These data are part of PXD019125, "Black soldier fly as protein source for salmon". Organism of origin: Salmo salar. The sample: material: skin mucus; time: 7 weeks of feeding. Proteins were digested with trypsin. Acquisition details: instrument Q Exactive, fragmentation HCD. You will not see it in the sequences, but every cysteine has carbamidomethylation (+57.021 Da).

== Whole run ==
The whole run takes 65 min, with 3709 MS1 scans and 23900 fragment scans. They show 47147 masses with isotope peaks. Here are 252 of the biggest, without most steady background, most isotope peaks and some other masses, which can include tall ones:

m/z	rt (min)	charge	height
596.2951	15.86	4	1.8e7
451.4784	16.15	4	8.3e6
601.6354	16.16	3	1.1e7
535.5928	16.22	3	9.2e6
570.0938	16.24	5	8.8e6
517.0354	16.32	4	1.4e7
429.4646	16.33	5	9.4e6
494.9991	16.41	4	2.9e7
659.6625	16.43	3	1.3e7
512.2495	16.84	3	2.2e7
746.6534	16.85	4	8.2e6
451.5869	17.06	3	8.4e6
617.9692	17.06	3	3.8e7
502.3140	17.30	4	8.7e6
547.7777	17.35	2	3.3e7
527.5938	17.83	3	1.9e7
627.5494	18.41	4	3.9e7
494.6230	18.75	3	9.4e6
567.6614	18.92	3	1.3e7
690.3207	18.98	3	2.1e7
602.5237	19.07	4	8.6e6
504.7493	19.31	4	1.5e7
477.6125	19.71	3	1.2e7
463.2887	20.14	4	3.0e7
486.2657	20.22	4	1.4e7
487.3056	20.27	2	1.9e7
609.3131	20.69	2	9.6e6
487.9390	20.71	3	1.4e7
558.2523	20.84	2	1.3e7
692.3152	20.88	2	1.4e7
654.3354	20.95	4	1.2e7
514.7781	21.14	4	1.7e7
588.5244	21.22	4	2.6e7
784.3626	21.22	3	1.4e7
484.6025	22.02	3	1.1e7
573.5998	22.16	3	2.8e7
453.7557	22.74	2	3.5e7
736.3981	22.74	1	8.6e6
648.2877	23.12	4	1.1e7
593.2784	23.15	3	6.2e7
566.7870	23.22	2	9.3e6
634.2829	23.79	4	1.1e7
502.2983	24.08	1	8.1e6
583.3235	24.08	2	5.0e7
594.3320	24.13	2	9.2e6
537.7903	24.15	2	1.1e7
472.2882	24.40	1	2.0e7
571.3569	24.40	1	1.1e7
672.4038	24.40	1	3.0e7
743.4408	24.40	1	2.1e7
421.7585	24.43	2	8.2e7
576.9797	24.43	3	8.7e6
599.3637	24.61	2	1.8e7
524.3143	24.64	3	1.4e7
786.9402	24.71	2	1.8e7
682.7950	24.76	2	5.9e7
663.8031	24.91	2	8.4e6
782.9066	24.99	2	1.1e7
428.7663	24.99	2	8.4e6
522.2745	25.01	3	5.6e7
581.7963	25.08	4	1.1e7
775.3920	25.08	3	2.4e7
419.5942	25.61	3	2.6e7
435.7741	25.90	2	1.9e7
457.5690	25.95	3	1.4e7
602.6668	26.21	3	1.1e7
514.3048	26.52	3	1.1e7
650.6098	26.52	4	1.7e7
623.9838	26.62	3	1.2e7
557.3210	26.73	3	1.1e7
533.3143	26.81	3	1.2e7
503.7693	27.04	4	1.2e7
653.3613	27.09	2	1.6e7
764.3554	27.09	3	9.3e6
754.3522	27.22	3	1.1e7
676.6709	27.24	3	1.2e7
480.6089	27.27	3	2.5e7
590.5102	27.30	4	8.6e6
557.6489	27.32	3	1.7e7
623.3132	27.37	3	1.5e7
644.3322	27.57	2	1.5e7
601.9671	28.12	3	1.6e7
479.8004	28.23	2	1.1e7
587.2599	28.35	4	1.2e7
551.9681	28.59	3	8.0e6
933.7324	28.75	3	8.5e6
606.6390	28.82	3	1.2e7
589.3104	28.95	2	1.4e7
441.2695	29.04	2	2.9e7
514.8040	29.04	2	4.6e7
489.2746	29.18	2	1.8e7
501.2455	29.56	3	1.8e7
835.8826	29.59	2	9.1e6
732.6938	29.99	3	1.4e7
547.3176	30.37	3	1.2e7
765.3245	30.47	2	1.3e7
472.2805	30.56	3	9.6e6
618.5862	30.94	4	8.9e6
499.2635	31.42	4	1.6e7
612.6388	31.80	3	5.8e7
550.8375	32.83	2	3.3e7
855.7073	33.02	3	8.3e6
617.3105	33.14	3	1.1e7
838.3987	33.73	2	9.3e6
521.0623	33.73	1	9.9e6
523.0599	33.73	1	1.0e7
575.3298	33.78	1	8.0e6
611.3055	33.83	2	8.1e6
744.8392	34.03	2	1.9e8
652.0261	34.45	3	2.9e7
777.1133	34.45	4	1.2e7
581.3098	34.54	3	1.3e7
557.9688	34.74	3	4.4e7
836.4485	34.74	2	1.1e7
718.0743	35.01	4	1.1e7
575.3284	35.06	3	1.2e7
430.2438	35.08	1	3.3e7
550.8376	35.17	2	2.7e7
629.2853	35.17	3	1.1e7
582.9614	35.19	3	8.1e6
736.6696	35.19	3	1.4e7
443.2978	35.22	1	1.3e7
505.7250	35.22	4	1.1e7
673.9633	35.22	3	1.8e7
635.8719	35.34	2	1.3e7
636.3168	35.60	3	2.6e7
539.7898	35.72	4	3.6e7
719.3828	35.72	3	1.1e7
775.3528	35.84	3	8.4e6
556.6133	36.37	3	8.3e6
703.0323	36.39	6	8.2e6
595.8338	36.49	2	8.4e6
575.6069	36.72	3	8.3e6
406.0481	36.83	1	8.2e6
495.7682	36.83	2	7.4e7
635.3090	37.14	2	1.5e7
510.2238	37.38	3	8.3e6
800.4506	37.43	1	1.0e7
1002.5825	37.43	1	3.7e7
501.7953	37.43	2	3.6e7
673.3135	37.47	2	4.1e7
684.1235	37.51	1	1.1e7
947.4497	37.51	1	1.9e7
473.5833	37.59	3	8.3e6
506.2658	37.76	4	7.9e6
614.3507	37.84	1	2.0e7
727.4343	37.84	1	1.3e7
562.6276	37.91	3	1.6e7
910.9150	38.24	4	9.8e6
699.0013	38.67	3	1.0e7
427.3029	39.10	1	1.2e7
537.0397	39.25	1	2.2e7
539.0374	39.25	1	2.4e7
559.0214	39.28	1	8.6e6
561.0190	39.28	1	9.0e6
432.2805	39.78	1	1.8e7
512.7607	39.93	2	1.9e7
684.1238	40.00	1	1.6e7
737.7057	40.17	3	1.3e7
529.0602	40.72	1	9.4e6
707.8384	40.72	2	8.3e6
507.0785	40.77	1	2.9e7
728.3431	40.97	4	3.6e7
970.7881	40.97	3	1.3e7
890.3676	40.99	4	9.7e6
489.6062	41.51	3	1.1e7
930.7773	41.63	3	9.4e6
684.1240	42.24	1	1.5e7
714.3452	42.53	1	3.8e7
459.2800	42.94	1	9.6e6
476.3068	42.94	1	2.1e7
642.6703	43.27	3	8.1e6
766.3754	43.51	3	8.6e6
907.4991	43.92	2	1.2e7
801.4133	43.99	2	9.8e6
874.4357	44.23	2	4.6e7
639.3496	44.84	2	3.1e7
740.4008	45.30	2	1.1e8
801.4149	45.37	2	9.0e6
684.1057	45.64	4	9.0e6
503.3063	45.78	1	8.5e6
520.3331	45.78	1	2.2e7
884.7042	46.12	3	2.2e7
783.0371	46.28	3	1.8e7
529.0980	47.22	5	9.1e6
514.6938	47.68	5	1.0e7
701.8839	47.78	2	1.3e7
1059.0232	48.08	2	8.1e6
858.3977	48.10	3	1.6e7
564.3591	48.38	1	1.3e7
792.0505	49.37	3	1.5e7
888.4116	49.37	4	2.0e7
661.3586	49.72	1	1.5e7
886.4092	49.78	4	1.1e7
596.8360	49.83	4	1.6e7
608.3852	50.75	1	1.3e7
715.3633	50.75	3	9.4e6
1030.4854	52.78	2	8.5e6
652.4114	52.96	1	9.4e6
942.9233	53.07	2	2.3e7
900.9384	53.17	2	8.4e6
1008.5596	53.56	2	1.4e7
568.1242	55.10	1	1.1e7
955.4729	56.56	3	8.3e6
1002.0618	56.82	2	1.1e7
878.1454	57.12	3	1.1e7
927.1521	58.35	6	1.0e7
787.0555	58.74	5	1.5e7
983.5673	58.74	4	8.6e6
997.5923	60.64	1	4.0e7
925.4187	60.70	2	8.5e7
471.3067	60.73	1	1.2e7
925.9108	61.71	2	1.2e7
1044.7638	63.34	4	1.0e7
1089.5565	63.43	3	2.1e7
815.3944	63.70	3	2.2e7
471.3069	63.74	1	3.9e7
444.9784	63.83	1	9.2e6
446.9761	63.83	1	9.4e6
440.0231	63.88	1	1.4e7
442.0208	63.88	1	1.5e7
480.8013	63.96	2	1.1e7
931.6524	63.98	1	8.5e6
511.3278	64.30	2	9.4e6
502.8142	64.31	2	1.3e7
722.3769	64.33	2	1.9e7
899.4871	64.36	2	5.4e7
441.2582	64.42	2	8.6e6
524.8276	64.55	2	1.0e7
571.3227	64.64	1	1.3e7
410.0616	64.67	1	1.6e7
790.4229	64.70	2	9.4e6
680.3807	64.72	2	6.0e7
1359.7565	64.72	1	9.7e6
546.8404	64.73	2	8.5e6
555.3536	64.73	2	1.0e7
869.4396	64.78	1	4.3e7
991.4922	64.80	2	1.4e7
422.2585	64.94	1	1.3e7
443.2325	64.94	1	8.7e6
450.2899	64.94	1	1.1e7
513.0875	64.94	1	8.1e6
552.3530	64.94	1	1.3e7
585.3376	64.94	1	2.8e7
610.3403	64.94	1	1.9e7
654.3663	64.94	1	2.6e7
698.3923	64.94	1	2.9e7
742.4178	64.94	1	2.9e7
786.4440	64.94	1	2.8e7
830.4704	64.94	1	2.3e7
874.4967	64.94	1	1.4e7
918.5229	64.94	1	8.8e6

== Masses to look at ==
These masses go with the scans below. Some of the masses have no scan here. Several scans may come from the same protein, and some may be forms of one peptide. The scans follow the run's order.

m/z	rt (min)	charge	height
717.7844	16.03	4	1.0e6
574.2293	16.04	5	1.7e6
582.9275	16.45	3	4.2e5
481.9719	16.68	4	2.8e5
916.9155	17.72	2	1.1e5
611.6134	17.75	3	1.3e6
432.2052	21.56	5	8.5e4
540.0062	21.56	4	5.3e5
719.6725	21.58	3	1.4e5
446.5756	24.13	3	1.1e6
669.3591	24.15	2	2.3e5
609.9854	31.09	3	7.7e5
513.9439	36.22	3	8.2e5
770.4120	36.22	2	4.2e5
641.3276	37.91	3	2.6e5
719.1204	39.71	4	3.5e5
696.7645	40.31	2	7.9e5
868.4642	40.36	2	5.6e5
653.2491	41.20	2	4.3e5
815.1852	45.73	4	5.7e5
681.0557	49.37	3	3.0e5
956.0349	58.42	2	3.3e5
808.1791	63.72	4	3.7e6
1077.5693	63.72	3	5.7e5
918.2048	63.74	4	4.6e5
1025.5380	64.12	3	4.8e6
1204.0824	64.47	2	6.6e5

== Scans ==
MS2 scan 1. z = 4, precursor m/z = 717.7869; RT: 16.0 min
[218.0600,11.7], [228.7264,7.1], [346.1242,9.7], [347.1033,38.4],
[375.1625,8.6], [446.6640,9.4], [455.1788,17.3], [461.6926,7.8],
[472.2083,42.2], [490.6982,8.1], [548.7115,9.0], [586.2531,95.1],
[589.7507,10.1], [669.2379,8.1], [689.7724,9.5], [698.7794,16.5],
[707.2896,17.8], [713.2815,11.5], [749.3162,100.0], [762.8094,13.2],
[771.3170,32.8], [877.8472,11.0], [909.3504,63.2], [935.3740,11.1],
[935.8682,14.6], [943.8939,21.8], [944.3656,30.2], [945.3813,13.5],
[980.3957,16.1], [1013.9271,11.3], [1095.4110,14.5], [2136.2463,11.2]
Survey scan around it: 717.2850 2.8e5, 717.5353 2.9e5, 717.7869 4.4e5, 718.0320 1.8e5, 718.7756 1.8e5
Shortlist:
* CGEQGHIARDCEQTEDACYNCHR with an M+2 precursor (99%)
From: Cellular nucleic acid-binding protein (CNBP, B9ENC0)
Annotation: 472.2083: y3; 586.2531: y4; 749.3162: y5; 375.1625: y5^2+; 909.3504: y6; 455.1788: y6^2+; 980.3957: y7; 490.6982: y7^2+; 1095.4110: y8; 218.0600: b2; 347.1033: b3; 669.2379: b6; 707.2896: b12^2+; 771.3170: b13^2+; 446.6640: y6-NH3^2+; 698.7794: b12-NH3^2+; 762.8094: b13-NH3^2+; 877.8472: b15-NH3^2+; 935.3740: b16-NH3^2+; 346.1242: internal TED; 935.8682: b16-NH3^2+ isotope

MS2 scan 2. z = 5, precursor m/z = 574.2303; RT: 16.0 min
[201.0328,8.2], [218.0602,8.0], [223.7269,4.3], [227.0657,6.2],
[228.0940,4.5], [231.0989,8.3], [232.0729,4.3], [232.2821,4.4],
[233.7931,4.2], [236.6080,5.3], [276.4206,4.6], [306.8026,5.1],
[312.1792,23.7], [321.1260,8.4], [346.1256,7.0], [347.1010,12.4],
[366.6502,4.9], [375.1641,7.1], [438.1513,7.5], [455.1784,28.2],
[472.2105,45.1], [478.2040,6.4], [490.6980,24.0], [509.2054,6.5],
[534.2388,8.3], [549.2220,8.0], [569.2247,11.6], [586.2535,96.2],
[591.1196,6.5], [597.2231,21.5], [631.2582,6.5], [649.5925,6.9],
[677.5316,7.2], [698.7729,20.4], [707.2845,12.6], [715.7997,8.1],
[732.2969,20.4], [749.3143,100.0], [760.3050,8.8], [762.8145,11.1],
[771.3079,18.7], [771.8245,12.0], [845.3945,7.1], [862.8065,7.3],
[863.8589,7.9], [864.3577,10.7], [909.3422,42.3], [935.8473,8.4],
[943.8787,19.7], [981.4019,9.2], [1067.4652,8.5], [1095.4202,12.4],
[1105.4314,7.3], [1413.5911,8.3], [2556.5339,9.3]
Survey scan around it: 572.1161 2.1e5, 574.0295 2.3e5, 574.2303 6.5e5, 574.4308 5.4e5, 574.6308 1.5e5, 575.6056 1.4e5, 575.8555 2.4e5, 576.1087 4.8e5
Shortlist:
* CGEQGHIARDCEQTEDACYNCHR with an M+1 precursor (99%)
From: Cellular nucleic acid-binding protein (CNBP, B9ENC0)
Annotation: 312.1792: y2; 472.2105: y3; 236.6080: y3^2+; 586.2535: y4; 749.3143: y5; 375.1641: y5^2+; 909.3422: y6; 455.1784: y6^2+; 490.6980: y7^2+; 1095.4202: y8; 218.0602: b2; 347.1010: b3; 1413.5911: b12; 707.2845: b12^2+; 771.3079: b13^2+; 943.8787: b16^2+; 228.0940: y3-NH3^2+; 569.2247: y4-NH3; 732.2969: y5-NH3; 366.6502: y5-NH3^2+; 862.8065: y13-H2O^2+; 698.7729: b12-NH3^2+; 762.8145: b13-NH3^2+; 231.0989: internal TE; 346.1256: internal TED

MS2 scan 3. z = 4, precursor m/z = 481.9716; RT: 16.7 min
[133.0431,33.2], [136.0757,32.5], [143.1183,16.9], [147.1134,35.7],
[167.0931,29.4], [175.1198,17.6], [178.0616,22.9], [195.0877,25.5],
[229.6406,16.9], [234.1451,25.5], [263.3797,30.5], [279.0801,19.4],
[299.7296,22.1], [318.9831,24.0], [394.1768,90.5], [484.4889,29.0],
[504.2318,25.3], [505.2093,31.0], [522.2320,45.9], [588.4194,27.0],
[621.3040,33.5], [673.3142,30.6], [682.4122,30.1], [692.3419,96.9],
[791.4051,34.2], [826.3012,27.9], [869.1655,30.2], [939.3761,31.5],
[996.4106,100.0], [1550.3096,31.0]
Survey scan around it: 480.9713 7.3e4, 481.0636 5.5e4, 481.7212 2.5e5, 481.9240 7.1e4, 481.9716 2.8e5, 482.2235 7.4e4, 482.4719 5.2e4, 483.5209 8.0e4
Shortlist:
* CYRCGEIGHVAVQCSK with an M+1 precursor (99%)
From: Cellular nucleic acid-binding protein (CNBP, B9ENC0)
Annotation: 147.1134: y1; 234.1451: y2; 394.1768: y3; 522.2320: y4; 621.3040: y5; 692.3419: y6; 791.4051: y7; 826.3012: b6; 939.3761: b7; 996.4106: b8; 504.2318: y4-H2O; 505.2093: y4-NH3; 133.0431: a1; 167.0931: internal GH-CO; 195.0877: internal GH; 136.0757: immonium Y

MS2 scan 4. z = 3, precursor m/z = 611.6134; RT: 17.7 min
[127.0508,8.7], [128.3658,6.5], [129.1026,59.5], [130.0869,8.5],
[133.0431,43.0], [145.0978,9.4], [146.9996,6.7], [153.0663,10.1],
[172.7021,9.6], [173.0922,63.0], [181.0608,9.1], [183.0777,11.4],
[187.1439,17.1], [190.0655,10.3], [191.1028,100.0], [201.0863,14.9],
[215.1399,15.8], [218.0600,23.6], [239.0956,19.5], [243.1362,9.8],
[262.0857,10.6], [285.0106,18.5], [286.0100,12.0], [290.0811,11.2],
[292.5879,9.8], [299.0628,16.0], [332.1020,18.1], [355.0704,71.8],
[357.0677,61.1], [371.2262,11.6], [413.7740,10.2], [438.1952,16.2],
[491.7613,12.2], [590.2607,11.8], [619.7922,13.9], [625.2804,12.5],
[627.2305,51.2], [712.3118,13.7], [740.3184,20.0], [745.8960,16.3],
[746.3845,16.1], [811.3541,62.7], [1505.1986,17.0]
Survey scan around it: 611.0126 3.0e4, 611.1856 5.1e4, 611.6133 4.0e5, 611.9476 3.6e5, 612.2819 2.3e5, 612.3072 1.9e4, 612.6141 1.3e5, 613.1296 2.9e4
Shortlist:
* CGNTGHLAKECTIEATA (90%)
From: Cellular nucleic acid-binding protein (CNBP, B9ENC0)
Annotation: 191.1028: y2; 218.0600: b2; 332.1020: b3; 627.2305: b6; 740.3184: b7; 811.3541: b8; 173.0922: y2-H2O; 133.0431: a1; 190.0655: a2; 183.0777: internal EA-H2O; 187.1439: internal TI-CO; 201.0863: internal EA; 215.1399: internal TI; 243.1362: internal IE; 262.0857: internal CT; 290.0811: internal EC

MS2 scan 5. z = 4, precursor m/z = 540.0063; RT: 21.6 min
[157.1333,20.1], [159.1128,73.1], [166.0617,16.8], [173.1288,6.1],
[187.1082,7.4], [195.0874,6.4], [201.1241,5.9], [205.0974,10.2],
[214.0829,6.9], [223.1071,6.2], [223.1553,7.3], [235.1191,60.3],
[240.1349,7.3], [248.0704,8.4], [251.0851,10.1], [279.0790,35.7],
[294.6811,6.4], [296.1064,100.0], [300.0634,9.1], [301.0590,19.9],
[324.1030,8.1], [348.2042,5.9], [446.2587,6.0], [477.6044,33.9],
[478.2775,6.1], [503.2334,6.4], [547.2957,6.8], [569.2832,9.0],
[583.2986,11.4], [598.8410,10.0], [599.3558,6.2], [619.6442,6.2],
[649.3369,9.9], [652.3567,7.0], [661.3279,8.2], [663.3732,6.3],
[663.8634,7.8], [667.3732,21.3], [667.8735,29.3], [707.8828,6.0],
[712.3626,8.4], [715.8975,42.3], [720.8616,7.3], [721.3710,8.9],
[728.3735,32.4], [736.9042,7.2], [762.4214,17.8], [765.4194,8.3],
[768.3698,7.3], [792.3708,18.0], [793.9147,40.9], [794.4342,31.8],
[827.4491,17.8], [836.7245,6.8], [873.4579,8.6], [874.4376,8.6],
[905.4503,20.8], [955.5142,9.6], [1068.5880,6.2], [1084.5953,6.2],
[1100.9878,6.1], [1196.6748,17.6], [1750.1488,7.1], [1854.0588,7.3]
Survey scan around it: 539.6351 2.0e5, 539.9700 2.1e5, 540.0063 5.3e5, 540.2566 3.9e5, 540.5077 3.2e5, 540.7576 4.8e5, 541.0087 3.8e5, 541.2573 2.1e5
Shortlist:
* CYSCGGFGHIQKLCDKVK (90%)
From: Cellular nucleic acid-binding protein (CNBP, B9ENC0)
Annotation: 649.3369: y5; 762.4214: y6; 663.3732: y11^2+; 736.9042: y12^2+; 765.4194: y13^2+; 324.1030: b2; 296.1064: a2; 503.2334: internal CDKV

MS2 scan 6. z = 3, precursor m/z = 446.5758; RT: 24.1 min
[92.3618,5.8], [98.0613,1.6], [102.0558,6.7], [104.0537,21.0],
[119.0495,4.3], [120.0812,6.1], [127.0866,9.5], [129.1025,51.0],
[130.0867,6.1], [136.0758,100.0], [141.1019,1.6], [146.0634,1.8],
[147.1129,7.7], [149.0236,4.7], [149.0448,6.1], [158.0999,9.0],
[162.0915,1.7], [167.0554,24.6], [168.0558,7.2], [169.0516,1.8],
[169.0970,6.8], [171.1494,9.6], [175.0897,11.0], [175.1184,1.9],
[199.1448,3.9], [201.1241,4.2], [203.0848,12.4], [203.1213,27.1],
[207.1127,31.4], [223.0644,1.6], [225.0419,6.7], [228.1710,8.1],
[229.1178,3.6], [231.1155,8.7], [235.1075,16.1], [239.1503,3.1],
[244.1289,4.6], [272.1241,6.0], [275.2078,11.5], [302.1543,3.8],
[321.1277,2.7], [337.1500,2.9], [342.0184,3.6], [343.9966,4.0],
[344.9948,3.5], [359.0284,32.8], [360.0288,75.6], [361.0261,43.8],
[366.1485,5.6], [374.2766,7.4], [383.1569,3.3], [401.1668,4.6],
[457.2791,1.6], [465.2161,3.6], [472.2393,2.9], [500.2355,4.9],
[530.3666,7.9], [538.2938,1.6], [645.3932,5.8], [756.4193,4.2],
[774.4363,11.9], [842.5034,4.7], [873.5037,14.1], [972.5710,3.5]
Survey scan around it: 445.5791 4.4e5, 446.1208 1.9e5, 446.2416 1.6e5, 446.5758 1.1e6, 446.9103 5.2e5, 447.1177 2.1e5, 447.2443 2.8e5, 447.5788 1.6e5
Shortlist:
* YAMVVEDGVVKK (99%)
From: Peroxiredoxin-5 (LOC106563481, A0A1S3L0Y0)
Annotation: 147.1129: y1; 275.2078: y2; 374.2766: y3; 530.3666: y5; 645.3932: y6; 774.4363: y7; 873.5037: y8; 972.5710: y9; 235.1075: b2; 366.1485: b3; 465.2161: b4; 129.1025: y1-H2O; 130.0867: y1-NH3; 756.4193: y7-H2O; 207.1127: a2; 272.1241: internal DGV; 302.1543: internal AMV; 401.1668: internal VEDG; 102.0558: immonium E; 104.0537: immonium M; 136.0758: immonium Y

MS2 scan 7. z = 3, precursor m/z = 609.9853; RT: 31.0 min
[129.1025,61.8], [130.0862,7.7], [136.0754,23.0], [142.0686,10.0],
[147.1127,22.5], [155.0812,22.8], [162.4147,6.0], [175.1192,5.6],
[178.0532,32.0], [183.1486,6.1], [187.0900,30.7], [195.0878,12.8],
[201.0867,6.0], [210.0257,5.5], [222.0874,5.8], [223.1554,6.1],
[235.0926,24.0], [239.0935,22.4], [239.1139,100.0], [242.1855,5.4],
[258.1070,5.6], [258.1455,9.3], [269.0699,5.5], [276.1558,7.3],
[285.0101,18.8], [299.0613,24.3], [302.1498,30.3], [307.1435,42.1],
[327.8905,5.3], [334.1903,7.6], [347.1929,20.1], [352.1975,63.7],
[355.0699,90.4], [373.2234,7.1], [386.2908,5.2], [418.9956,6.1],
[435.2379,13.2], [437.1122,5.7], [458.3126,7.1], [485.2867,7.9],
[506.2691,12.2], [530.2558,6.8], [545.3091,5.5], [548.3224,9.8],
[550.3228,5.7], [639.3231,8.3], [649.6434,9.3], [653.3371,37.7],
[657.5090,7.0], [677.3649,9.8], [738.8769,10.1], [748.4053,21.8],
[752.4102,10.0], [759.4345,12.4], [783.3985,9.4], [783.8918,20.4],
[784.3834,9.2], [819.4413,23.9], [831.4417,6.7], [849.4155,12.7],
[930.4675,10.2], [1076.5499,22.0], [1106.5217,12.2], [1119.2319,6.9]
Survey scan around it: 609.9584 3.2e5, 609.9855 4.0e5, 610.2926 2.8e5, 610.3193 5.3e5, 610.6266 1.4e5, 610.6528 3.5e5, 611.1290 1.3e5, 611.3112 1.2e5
Shortlist:
* THLPGFVEQAAELKCK (99%)
From: Peroxiredoxin-5 (LOC106563481, A0A1S3L0Y0)
Annotation: 147.1127: y1; 307.1435: y2; 435.2379: y3; 548.3224: y4; 677.3649: y5; 748.4053: y6; 819.4413: y7; 1076.5499: y9; 738.8769: y13^2+; 239.1139: b2; 352.1975: b3; 506.2691: b5; 653.3371: b6; 752.4102: b7; 129.1025: y1-H2O; 130.0862: y1-NH3; 930.4675: y8-NH3; 530.2558: y9-NH3^2+; 334.1903: b3-H2O; 302.1498: internal PGF

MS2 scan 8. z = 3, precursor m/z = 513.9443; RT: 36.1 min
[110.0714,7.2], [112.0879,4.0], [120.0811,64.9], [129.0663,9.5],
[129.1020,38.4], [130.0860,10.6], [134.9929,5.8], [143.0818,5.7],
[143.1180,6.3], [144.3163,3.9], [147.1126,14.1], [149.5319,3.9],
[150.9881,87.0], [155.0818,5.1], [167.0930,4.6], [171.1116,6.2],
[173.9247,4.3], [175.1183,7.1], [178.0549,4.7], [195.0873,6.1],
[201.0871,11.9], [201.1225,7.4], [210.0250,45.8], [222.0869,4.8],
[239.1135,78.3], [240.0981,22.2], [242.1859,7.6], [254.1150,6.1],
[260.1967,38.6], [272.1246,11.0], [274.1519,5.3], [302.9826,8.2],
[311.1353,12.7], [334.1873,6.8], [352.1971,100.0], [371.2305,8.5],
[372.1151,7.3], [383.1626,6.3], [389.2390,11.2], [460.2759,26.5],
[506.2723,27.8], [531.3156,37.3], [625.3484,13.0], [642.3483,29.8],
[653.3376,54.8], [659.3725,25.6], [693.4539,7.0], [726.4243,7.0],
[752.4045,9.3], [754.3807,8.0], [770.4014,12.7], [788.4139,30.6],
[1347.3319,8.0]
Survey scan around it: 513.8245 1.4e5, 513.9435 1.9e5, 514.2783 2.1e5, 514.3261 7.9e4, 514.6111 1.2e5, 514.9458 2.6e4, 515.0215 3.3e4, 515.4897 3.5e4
Compared with scan 7, this peptide measures about 288.12 Da lighter. Recurring here: that scan's b2, b3, b5, b6, b7 and y1. Moved by the same mass: scan 7's y4 to 260.1967 (y2 here), y5 to 389.2390 (y3 here), y6 to 460.2759 (y4 here), y7 to 531.3156 (y5 here), y9 to 788.4139 (y7 here).
Shortlist:
* THLPGFVEQAAELK (99%)
From: Peroxiredoxin-5 (LOC106563481, A0A1S3L0Y0)
Annotation: 147.1126: y1; 260.1967: y2; 389.2390: y3; 460.2759: y4; 531.3156: y5; 659.3725: y6; 788.4139: y7; 239.1135: b2; 352.1971: b3; 506.2723: b5; 653.3376: b6; 752.4045: b7; 129.1020: y1-H2O; 130.0860: y1-NH3; 242.1859: y2-H2O; 371.2305: y3-H2O; 642.3483: y6-NH3; 770.4014: y7-H2O; 334.1873: b3-H2O; 625.3484: a6; 143.0818: internal AA; 155.0818: internal PG; 201.0871: internal AE; 254.1150: internal AAE-H2O; 272.1246: internal AAE; 110.0714: immonium H; 120.0811: immonium F

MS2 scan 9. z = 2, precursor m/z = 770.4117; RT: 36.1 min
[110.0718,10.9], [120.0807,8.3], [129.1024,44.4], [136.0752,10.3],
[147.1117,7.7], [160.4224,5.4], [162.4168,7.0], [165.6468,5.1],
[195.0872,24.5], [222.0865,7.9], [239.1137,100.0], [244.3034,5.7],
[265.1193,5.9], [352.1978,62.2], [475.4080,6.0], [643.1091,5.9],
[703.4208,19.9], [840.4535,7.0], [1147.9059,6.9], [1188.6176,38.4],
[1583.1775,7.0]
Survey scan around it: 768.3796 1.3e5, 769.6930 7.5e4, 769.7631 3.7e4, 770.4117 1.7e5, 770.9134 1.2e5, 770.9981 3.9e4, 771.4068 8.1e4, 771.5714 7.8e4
Same neutral mass as scan 8, in a different charge state and at about the same time. Shared peaks include scan 8's b2, b3 and y1.
Shortlist:
* THLPGFVEQAAELK (60%)
From: Peroxiredoxin-5 (LOC106563481, A0A1S3L0Y0), if the peptide is right
Annotation: 147.1117: y1; 1188.6176: y11; 239.1137: b2; 352.1978: b3; 129.1024: y1-H2O; 110.0718: immonium H; 120.0807: immonium F

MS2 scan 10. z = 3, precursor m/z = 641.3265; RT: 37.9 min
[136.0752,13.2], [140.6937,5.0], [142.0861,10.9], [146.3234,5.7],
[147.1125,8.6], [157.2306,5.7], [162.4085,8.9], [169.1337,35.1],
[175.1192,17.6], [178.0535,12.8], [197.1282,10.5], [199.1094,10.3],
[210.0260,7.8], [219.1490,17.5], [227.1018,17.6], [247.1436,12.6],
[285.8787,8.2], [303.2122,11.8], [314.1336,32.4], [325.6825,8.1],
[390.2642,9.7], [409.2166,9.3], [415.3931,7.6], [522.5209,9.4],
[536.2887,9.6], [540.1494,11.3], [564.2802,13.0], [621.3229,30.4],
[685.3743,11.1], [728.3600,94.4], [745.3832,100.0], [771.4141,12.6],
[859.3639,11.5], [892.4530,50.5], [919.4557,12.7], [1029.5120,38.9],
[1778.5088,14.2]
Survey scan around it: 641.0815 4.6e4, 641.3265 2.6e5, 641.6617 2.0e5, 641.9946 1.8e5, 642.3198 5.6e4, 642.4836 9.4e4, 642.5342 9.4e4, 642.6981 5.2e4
Shortlist:
* (+42.01)-VEPVPESIHFPSEEKR (90%)
From: isoleucine--tRNA ligase (iars1, A0ABM3DS11)
Annotation: 175.1192: y1; 303.2122: y2; 745.3832: y6; 892.4530: y7; 1029.5120: y8; 728.3600: y12^2+; 142.0861: b1; 169.1337: internal PV-CO; 197.1282: internal PV; 199.1094: internal EP-CO; 227.1018: internal EP; 314.1336: internal PES; 564.2802: internal PESIH

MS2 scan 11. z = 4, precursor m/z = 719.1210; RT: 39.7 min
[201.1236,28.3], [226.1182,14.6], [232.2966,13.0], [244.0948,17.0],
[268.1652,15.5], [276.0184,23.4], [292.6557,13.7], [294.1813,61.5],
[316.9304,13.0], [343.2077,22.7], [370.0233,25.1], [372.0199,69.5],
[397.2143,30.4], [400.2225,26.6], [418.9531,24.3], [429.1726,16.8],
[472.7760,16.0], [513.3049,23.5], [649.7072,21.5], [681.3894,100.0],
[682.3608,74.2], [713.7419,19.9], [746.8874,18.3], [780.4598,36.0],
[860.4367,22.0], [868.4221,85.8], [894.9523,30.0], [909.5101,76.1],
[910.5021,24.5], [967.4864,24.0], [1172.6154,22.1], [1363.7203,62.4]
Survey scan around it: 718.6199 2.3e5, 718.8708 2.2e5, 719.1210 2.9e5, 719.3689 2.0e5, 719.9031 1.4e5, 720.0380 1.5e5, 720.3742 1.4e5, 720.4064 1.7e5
Shortlist:
* VGDKLPAVEVQENEPGNKVSMDQLFK with an M+2 precursor (90%)
From: Peroxiredoxin-5 (LOC106563481, A0A1S3L0Y0)
Annotation: 294.1813: y2; 268.1652: y4^2+; 868.4221: y7; 967.4864: y8; 1363.7203: y12; 682.3608: y12^2+; 746.8874: y13^2+; 400.2225: b4; 513.3049: b5; 681.3894: b7; 780.4598: b8; 909.5101: b9; 244.0948: internal EN

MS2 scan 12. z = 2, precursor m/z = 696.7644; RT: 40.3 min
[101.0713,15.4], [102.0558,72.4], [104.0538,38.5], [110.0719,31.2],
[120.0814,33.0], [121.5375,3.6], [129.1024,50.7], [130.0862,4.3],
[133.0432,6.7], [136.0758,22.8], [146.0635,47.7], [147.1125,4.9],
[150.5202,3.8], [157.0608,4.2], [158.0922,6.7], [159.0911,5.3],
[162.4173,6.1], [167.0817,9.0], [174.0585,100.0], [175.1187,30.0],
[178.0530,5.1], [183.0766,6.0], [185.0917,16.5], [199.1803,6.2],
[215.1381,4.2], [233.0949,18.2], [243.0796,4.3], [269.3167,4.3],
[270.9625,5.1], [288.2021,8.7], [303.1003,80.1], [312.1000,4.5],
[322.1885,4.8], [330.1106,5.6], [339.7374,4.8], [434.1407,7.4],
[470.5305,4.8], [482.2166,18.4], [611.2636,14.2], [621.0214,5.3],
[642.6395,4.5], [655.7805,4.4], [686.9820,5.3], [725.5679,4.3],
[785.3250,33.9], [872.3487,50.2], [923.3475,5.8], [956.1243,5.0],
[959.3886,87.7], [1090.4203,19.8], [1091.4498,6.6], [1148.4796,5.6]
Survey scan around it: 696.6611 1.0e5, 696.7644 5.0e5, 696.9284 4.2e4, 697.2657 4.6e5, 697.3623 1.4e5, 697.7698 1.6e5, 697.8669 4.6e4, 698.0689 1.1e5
Shortlist:
* (+42.01)-MEMSSSSECFR (99%)
From: Cellular nucleic acid-binding protein (CNBP, B9ENC0)
Annotation: 175.1187: y1; 322.1885: y2; 482.2166: y3; 611.2636: y4; 785.3250: y6; 872.3487: y7; 959.3886: y8; 1090.4203: y9; 174.0585: b1; 303.1003: b2; 434.1407: b3; 158.0922: y1-NH3; 146.0635: a1; 102.0558: immonium E; 104.0538: immonium M; 120.0814: immonium F; 133.0432: immonium C(cam)

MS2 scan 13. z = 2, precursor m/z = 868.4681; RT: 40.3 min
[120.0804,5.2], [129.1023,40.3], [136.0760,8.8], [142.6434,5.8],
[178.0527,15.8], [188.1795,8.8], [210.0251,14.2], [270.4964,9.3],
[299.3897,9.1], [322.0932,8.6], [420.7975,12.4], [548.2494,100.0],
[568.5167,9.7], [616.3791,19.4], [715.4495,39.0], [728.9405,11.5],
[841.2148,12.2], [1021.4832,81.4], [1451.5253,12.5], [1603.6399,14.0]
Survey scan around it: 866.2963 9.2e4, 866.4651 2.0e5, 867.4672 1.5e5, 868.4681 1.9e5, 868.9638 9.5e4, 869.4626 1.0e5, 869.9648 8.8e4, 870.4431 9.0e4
Shortlist:
* KGVLFAVPGAFTPGCSK (60%)
From: Peroxiredoxin-5 (LOC106563481, A0A1S3L0Y0), if the peptide is right
Annotation: 548.2494: y5; 1021.4832: y10; 616.3791: b6; 715.4495: b7; 129.1023: y1-H2O; 120.0804: immonium F

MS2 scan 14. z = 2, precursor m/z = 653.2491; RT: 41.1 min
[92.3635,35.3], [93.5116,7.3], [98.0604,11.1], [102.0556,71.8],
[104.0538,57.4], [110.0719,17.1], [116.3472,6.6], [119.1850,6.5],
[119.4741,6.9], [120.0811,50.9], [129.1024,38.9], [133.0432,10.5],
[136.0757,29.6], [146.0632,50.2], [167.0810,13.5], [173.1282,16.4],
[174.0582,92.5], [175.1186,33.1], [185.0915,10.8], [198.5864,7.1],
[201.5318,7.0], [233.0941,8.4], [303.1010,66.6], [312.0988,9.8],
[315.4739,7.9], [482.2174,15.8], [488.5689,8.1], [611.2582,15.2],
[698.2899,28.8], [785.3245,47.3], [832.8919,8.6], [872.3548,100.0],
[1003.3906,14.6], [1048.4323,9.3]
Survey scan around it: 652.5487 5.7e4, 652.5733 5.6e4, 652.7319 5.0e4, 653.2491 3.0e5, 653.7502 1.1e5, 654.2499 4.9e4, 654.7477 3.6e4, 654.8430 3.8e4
Shortlist:
* (+42.01)-MEMSSSECFR (99%)
From: a variant or close relative of Cellular nucleic acid-binding protein (CNBP, B9ENC0)
Annotation: 175.1186: y1; 482.2174: y3; 611.2582: y4; 698.2899: y5; 785.3245: y6; 872.3548: y7; 1003.3906: y8; 174.0582: b1; 303.1010: b2; 146.0632: a1; 102.0556: immonium E; 104.0538: immonium M; 120.0811: immonium F; 133.0432: immonium C(cam)

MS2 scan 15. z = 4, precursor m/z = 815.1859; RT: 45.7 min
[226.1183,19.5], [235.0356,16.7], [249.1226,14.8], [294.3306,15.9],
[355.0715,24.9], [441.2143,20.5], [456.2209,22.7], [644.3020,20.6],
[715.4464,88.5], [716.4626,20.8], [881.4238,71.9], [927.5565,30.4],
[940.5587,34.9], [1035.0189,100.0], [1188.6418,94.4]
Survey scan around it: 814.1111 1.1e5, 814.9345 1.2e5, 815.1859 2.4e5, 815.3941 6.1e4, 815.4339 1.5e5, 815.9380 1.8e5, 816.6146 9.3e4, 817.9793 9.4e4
Shortlist:
* KGVLFAVPGAFTPGCSKTHLPGFVEQAAELK with an M+1 precursor (60%)
From: Peroxiredoxin-5 (LOC106563481, A0A1S3L0Y0), if the peptide is right
Annotation: 1188.6418: y11; 1035.0189: y19^2+; 715.4464: b7; 940.5587: b10; 226.1183: internal PGA; 249.1226: internal FT

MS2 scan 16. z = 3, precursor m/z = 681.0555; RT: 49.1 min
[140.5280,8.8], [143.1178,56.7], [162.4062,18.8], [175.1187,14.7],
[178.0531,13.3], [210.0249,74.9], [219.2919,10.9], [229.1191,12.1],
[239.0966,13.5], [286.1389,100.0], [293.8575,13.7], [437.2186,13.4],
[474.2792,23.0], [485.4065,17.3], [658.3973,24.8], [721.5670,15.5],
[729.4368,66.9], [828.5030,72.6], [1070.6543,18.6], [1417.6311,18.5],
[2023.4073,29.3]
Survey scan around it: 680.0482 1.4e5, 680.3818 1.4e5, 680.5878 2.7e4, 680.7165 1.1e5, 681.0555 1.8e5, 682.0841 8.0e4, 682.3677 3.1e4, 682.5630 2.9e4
Shortlist:
* AVDLLLDNDQIVAALGNKR with an M+3 precursor (90%)
From: Peroxiredoxin-5 (LOC106563481, A0A1S3L0Y0)
Annotation: 175.1187: y1; 474.2792: y4; 658.3973: y6; 729.4368: y7; 828.5030: y8; 286.1389: b3; 143.1178: a2; 229.1191: internal DL

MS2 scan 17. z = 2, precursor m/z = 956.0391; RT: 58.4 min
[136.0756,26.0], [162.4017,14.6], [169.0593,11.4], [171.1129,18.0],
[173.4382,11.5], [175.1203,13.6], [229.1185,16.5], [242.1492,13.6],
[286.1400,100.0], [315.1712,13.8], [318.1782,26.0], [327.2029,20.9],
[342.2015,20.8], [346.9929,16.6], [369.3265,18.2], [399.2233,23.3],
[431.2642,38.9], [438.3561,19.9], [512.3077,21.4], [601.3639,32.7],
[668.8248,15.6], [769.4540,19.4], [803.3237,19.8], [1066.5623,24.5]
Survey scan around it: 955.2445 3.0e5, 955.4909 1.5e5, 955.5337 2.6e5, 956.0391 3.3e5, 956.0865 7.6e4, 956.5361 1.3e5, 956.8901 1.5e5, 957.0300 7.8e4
Shortlist:
* AVDLLLDNDQIVAVLGNK with an M+1 precursor (90%)
From: a variant or close relative of Peroxiredoxin-5 (LOC106563481, A0A1S3L0Y0)
Annotation: 318.1782: y3; 431.2642: y4; 601.3639: y6; 171.1129: b2; 286.1400: b3; 399.2233: b4; 512.3077: b5; 229.1185: internal DL; 242.1492: internal QI; 342.2015: internal DLL

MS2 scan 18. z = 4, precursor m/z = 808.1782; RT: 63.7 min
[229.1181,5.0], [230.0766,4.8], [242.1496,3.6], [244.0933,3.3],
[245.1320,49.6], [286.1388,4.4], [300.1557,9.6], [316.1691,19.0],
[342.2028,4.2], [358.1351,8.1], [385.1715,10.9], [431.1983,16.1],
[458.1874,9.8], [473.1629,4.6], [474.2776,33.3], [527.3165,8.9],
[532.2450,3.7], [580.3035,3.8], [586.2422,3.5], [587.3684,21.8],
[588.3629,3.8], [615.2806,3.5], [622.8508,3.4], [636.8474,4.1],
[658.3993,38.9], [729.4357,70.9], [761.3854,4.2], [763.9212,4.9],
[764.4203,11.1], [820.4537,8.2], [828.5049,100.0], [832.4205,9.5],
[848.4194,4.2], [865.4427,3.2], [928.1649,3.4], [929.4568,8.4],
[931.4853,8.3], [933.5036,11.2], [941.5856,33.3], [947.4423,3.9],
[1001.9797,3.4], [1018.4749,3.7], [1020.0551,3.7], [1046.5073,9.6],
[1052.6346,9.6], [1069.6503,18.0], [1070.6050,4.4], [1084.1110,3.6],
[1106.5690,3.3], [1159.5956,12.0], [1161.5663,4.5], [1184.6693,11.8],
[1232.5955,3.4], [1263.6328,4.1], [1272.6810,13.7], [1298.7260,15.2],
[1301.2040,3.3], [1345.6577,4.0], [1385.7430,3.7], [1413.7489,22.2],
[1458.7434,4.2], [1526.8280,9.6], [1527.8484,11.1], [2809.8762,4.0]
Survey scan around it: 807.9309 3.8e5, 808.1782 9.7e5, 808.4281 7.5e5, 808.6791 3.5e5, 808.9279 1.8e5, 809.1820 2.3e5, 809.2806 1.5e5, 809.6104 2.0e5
Shortlist:
* MLADPTGEFTKAVDLLLDNDQIVAALGNKR with an M+1 precursor (99%)
From: Peroxiredoxin-5 (LOC106563481, A0A1S3L0Y0)
Annotation: 474.2776: y4; 587.3684: y5; 658.3993: y6; 729.4357: y7; 828.5049: y8; 941.5856: y9; 1069.6503: y10; 1184.6693: y11; 1298.7260: y12; 1413.7489: y13; 1526.8280: y14; 763.9212: y14^2+; 820.4537: y15^2+; 933.5036: y26^3+; 245.1320: b2; 316.1691: b3; 431.1983: b4; 1052.6346: y10-NH3; 229.1181: internal DL; 230.0766: internal DN; 242.1496: internal QI; 244.0933: internal DQ; 286.1388: internal AVD; 300.1557: internal LAD; 342.2028: internal DLL; 358.1351: internal NDQ; 385.1715: internal ADPT; 458.1874: internal LDND; 473.1629: internal DNDQ; 764.4203: y14^2+ isotope

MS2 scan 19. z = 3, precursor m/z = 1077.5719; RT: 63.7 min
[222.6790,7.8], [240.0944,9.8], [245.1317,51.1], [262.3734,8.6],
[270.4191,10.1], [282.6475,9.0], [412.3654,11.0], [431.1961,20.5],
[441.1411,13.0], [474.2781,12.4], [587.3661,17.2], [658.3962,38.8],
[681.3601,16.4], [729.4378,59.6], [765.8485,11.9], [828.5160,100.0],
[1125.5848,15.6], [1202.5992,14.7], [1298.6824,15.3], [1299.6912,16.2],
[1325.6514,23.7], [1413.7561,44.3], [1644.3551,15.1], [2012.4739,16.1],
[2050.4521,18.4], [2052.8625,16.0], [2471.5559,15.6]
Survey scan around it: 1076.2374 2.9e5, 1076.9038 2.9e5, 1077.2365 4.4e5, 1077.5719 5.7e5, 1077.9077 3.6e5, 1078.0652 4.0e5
Shortlist:
* MLADPTGEFTKAVDLLLDNDQIVAALGNKR with an M+2 precursor (90%)
From: Peroxiredoxin-5 (LOC106563481, A0A1S3L0Y0)
Annotation: 474.2781: y4; 587.3661: y5; 658.3962: y6; 729.4378: y7; 828.5160: y8; 1413.7561: y13; 245.1317: b2; 431.1961: b4

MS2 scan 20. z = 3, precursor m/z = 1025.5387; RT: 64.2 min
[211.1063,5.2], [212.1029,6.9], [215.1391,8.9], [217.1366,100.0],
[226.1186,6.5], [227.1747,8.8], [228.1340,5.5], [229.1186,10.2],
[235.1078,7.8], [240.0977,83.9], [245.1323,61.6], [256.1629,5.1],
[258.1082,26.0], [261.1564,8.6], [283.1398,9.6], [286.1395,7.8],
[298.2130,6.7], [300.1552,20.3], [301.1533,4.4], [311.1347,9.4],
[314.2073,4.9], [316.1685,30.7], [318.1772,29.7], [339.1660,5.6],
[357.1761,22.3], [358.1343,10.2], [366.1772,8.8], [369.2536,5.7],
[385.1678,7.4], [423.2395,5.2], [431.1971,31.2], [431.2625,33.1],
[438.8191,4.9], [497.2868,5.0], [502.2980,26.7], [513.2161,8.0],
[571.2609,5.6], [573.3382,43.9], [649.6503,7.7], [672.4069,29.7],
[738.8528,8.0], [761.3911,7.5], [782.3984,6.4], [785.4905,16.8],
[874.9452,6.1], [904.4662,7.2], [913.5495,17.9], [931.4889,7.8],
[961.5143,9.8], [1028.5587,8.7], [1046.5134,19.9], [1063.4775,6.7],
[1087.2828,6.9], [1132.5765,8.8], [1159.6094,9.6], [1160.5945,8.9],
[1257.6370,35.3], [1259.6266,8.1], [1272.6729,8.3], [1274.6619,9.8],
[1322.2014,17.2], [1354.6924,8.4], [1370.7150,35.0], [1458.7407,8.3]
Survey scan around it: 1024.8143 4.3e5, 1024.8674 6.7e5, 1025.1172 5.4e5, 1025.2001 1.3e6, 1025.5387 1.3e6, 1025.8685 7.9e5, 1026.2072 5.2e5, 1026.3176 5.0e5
Shortlist:
* MLADPTGEFTKAVDLLLDNDQIVAALGNK with an M+2 precursor (99%)
From: Peroxiredoxin-5 (LOC106563481, A0A1S3L0Y0)
Annotation: 261.1564: y2; 318.1772: y3; 431.2625: y4; 502.2980: y5; 573.3382: y6; 672.4069: y7; 785.4905: y8; 913.5495: y9; 1257.6370: y12; 1370.7150: y13; 245.1323: b2; 316.1685: b3; 431.1971: b4; 1063.4775: b10; 738.8528: b14^2+; 301.1533: y3-NH3; 217.1366: a2; 227.1747: internal LL; 229.1186: internal DL; 286.1395: internal AVD; 300.1552: internal LAD; 357.1761: internal DQI; 358.1343: internal NDQ

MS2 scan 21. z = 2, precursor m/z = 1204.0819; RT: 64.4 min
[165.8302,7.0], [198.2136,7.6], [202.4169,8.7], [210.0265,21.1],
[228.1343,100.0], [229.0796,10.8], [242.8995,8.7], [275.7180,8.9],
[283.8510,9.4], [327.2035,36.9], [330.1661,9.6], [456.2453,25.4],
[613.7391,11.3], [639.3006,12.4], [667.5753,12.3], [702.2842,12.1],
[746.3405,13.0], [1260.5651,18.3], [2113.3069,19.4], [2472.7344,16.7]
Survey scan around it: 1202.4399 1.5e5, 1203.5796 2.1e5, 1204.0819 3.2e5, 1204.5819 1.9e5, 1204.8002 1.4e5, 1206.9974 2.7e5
Shortlist:
* INVEPDGTGLSCSLASNMLSELV with an M+1 precursor (60%)
From: Peroxiredoxin-5 (LOC106563481, A0A1S3L0Y0), if the peptide is right
Annotation: 228.1343: b2; 327.2035: b3; 456.2453: b4; 330.1661: internal LSE

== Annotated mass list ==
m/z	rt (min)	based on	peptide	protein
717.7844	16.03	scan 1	CGEQGHIARDCEQTEDACYNCHR with an M+2 precursor	CNBP
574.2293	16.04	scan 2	CGEQGHIARDCEQTEDACYNCHR with an M+1 precursor	CNBP
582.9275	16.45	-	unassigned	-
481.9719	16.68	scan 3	CYRCGEIGHVAVQCSK with an M+1 precursor	CNBP
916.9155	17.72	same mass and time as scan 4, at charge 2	CGNTGHLAKECTIEATA	CNBP
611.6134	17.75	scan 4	CGNTGHLAKECTIEATA	CNBP
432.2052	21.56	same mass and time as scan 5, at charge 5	CYSCGGFGHIQKLCDKVK	CNBP
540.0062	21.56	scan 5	CYSCGGFGHIQKLCDKVK	CNBP
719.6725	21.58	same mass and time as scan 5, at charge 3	CYSCGGFGHIQKLCDKVK	CNBP
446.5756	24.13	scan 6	YAMVVEDGVVKK	Peroxiredoxin-5 (A0A1S3L0Y0)
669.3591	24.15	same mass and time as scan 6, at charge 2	YAMVVEDGVVKK	Peroxiredoxin-5 (A0A1S3L0Y0)
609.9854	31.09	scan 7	THLPGFVEQAAELKCK	Peroxiredoxin-5 (A0A1S3L0Y0)
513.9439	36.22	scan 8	THLPGFVEQAAELK	Peroxiredoxin-5 (A0A1S3L0Y0)
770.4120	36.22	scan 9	THLPGFVEQAAELK (uncertain)	Peroxiredoxin-5 (A0A1S3L0Y0), if the peptide is right
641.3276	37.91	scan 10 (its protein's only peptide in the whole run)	(+42.01)-VEPVPESIHFPSEEKR	iars1 (rests on one peptide)
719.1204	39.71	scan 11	VGDKLPAVEVQENEPGNKVSMDQLFK with an M+2 precursor	Peroxiredoxin-5 (A0A1S3L0Y0)
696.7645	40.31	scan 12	(+42.01)-MEMSSSSECFR	CNBP
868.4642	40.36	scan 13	KGVLFAVPGAFTPGCSK (uncertain)	Peroxiredoxin-5 (A0A1S3L0Y0), if the peptide is right
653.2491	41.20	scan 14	(+42.01)-MEMSSSECFR	a variant or close relative of CNBP
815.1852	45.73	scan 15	KGVLFAVPGAFTPGCSKTHLPGFVEQAAELK with an M+1 precursor (uncertain)	Peroxiredoxin-5 (A0A1S3L0Y0), if the peptide is right
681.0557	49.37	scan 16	AVDLLLDNDQIVAALGNKR with an M+3 precursor	Peroxiredoxin-5 (A0A1S3L0Y0)
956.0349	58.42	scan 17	AVDLLLDNDQIVAVLGNK with an M+1 precursor	a variant or close relative of Peroxiredoxin-5 (A0A1S3L0Y0)
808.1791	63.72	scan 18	MLADPTGEFTKAVDLLLDNDQIVAALGNKR with an M+1 precursor	Peroxiredoxin-5 (A0A1S3L0Y0)
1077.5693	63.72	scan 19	MLADPTGEFTKAVDLLLDNDQIVAALGNKR with an M+2 precursor	Peroxiredoxin-5 (A0A1S3L0Y0)
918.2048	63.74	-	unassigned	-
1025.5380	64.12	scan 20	MLADPTGEFTKAVDLLLDNDQIVAALGNK with an M+2 precursor	Peroxiredoxin-5 (A0A1S3L0Y0)
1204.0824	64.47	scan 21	INVEPDGTGLSCSLASNMLSELV with an M+1 precursor (uncertain)	Peroxiredoxin-5 (A0A1S3L0Y0), if the peptide is right

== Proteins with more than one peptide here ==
- Scans 1, 2, 3, 4, 5, 12 and 14: 6 peptides of Cellular nucleic acid-binding protein (CNBP, B9ENC0) or of its close relatives.
- Scans 6, 7, 8, 11, 16, 17, 18, 19 and 20: 8 peptides of Peroxiredoxin-5 (LOC106563481, A0A1S3L0Y0) or of its close relatives. Scans 9, 13, 15 and 21 may belong here too.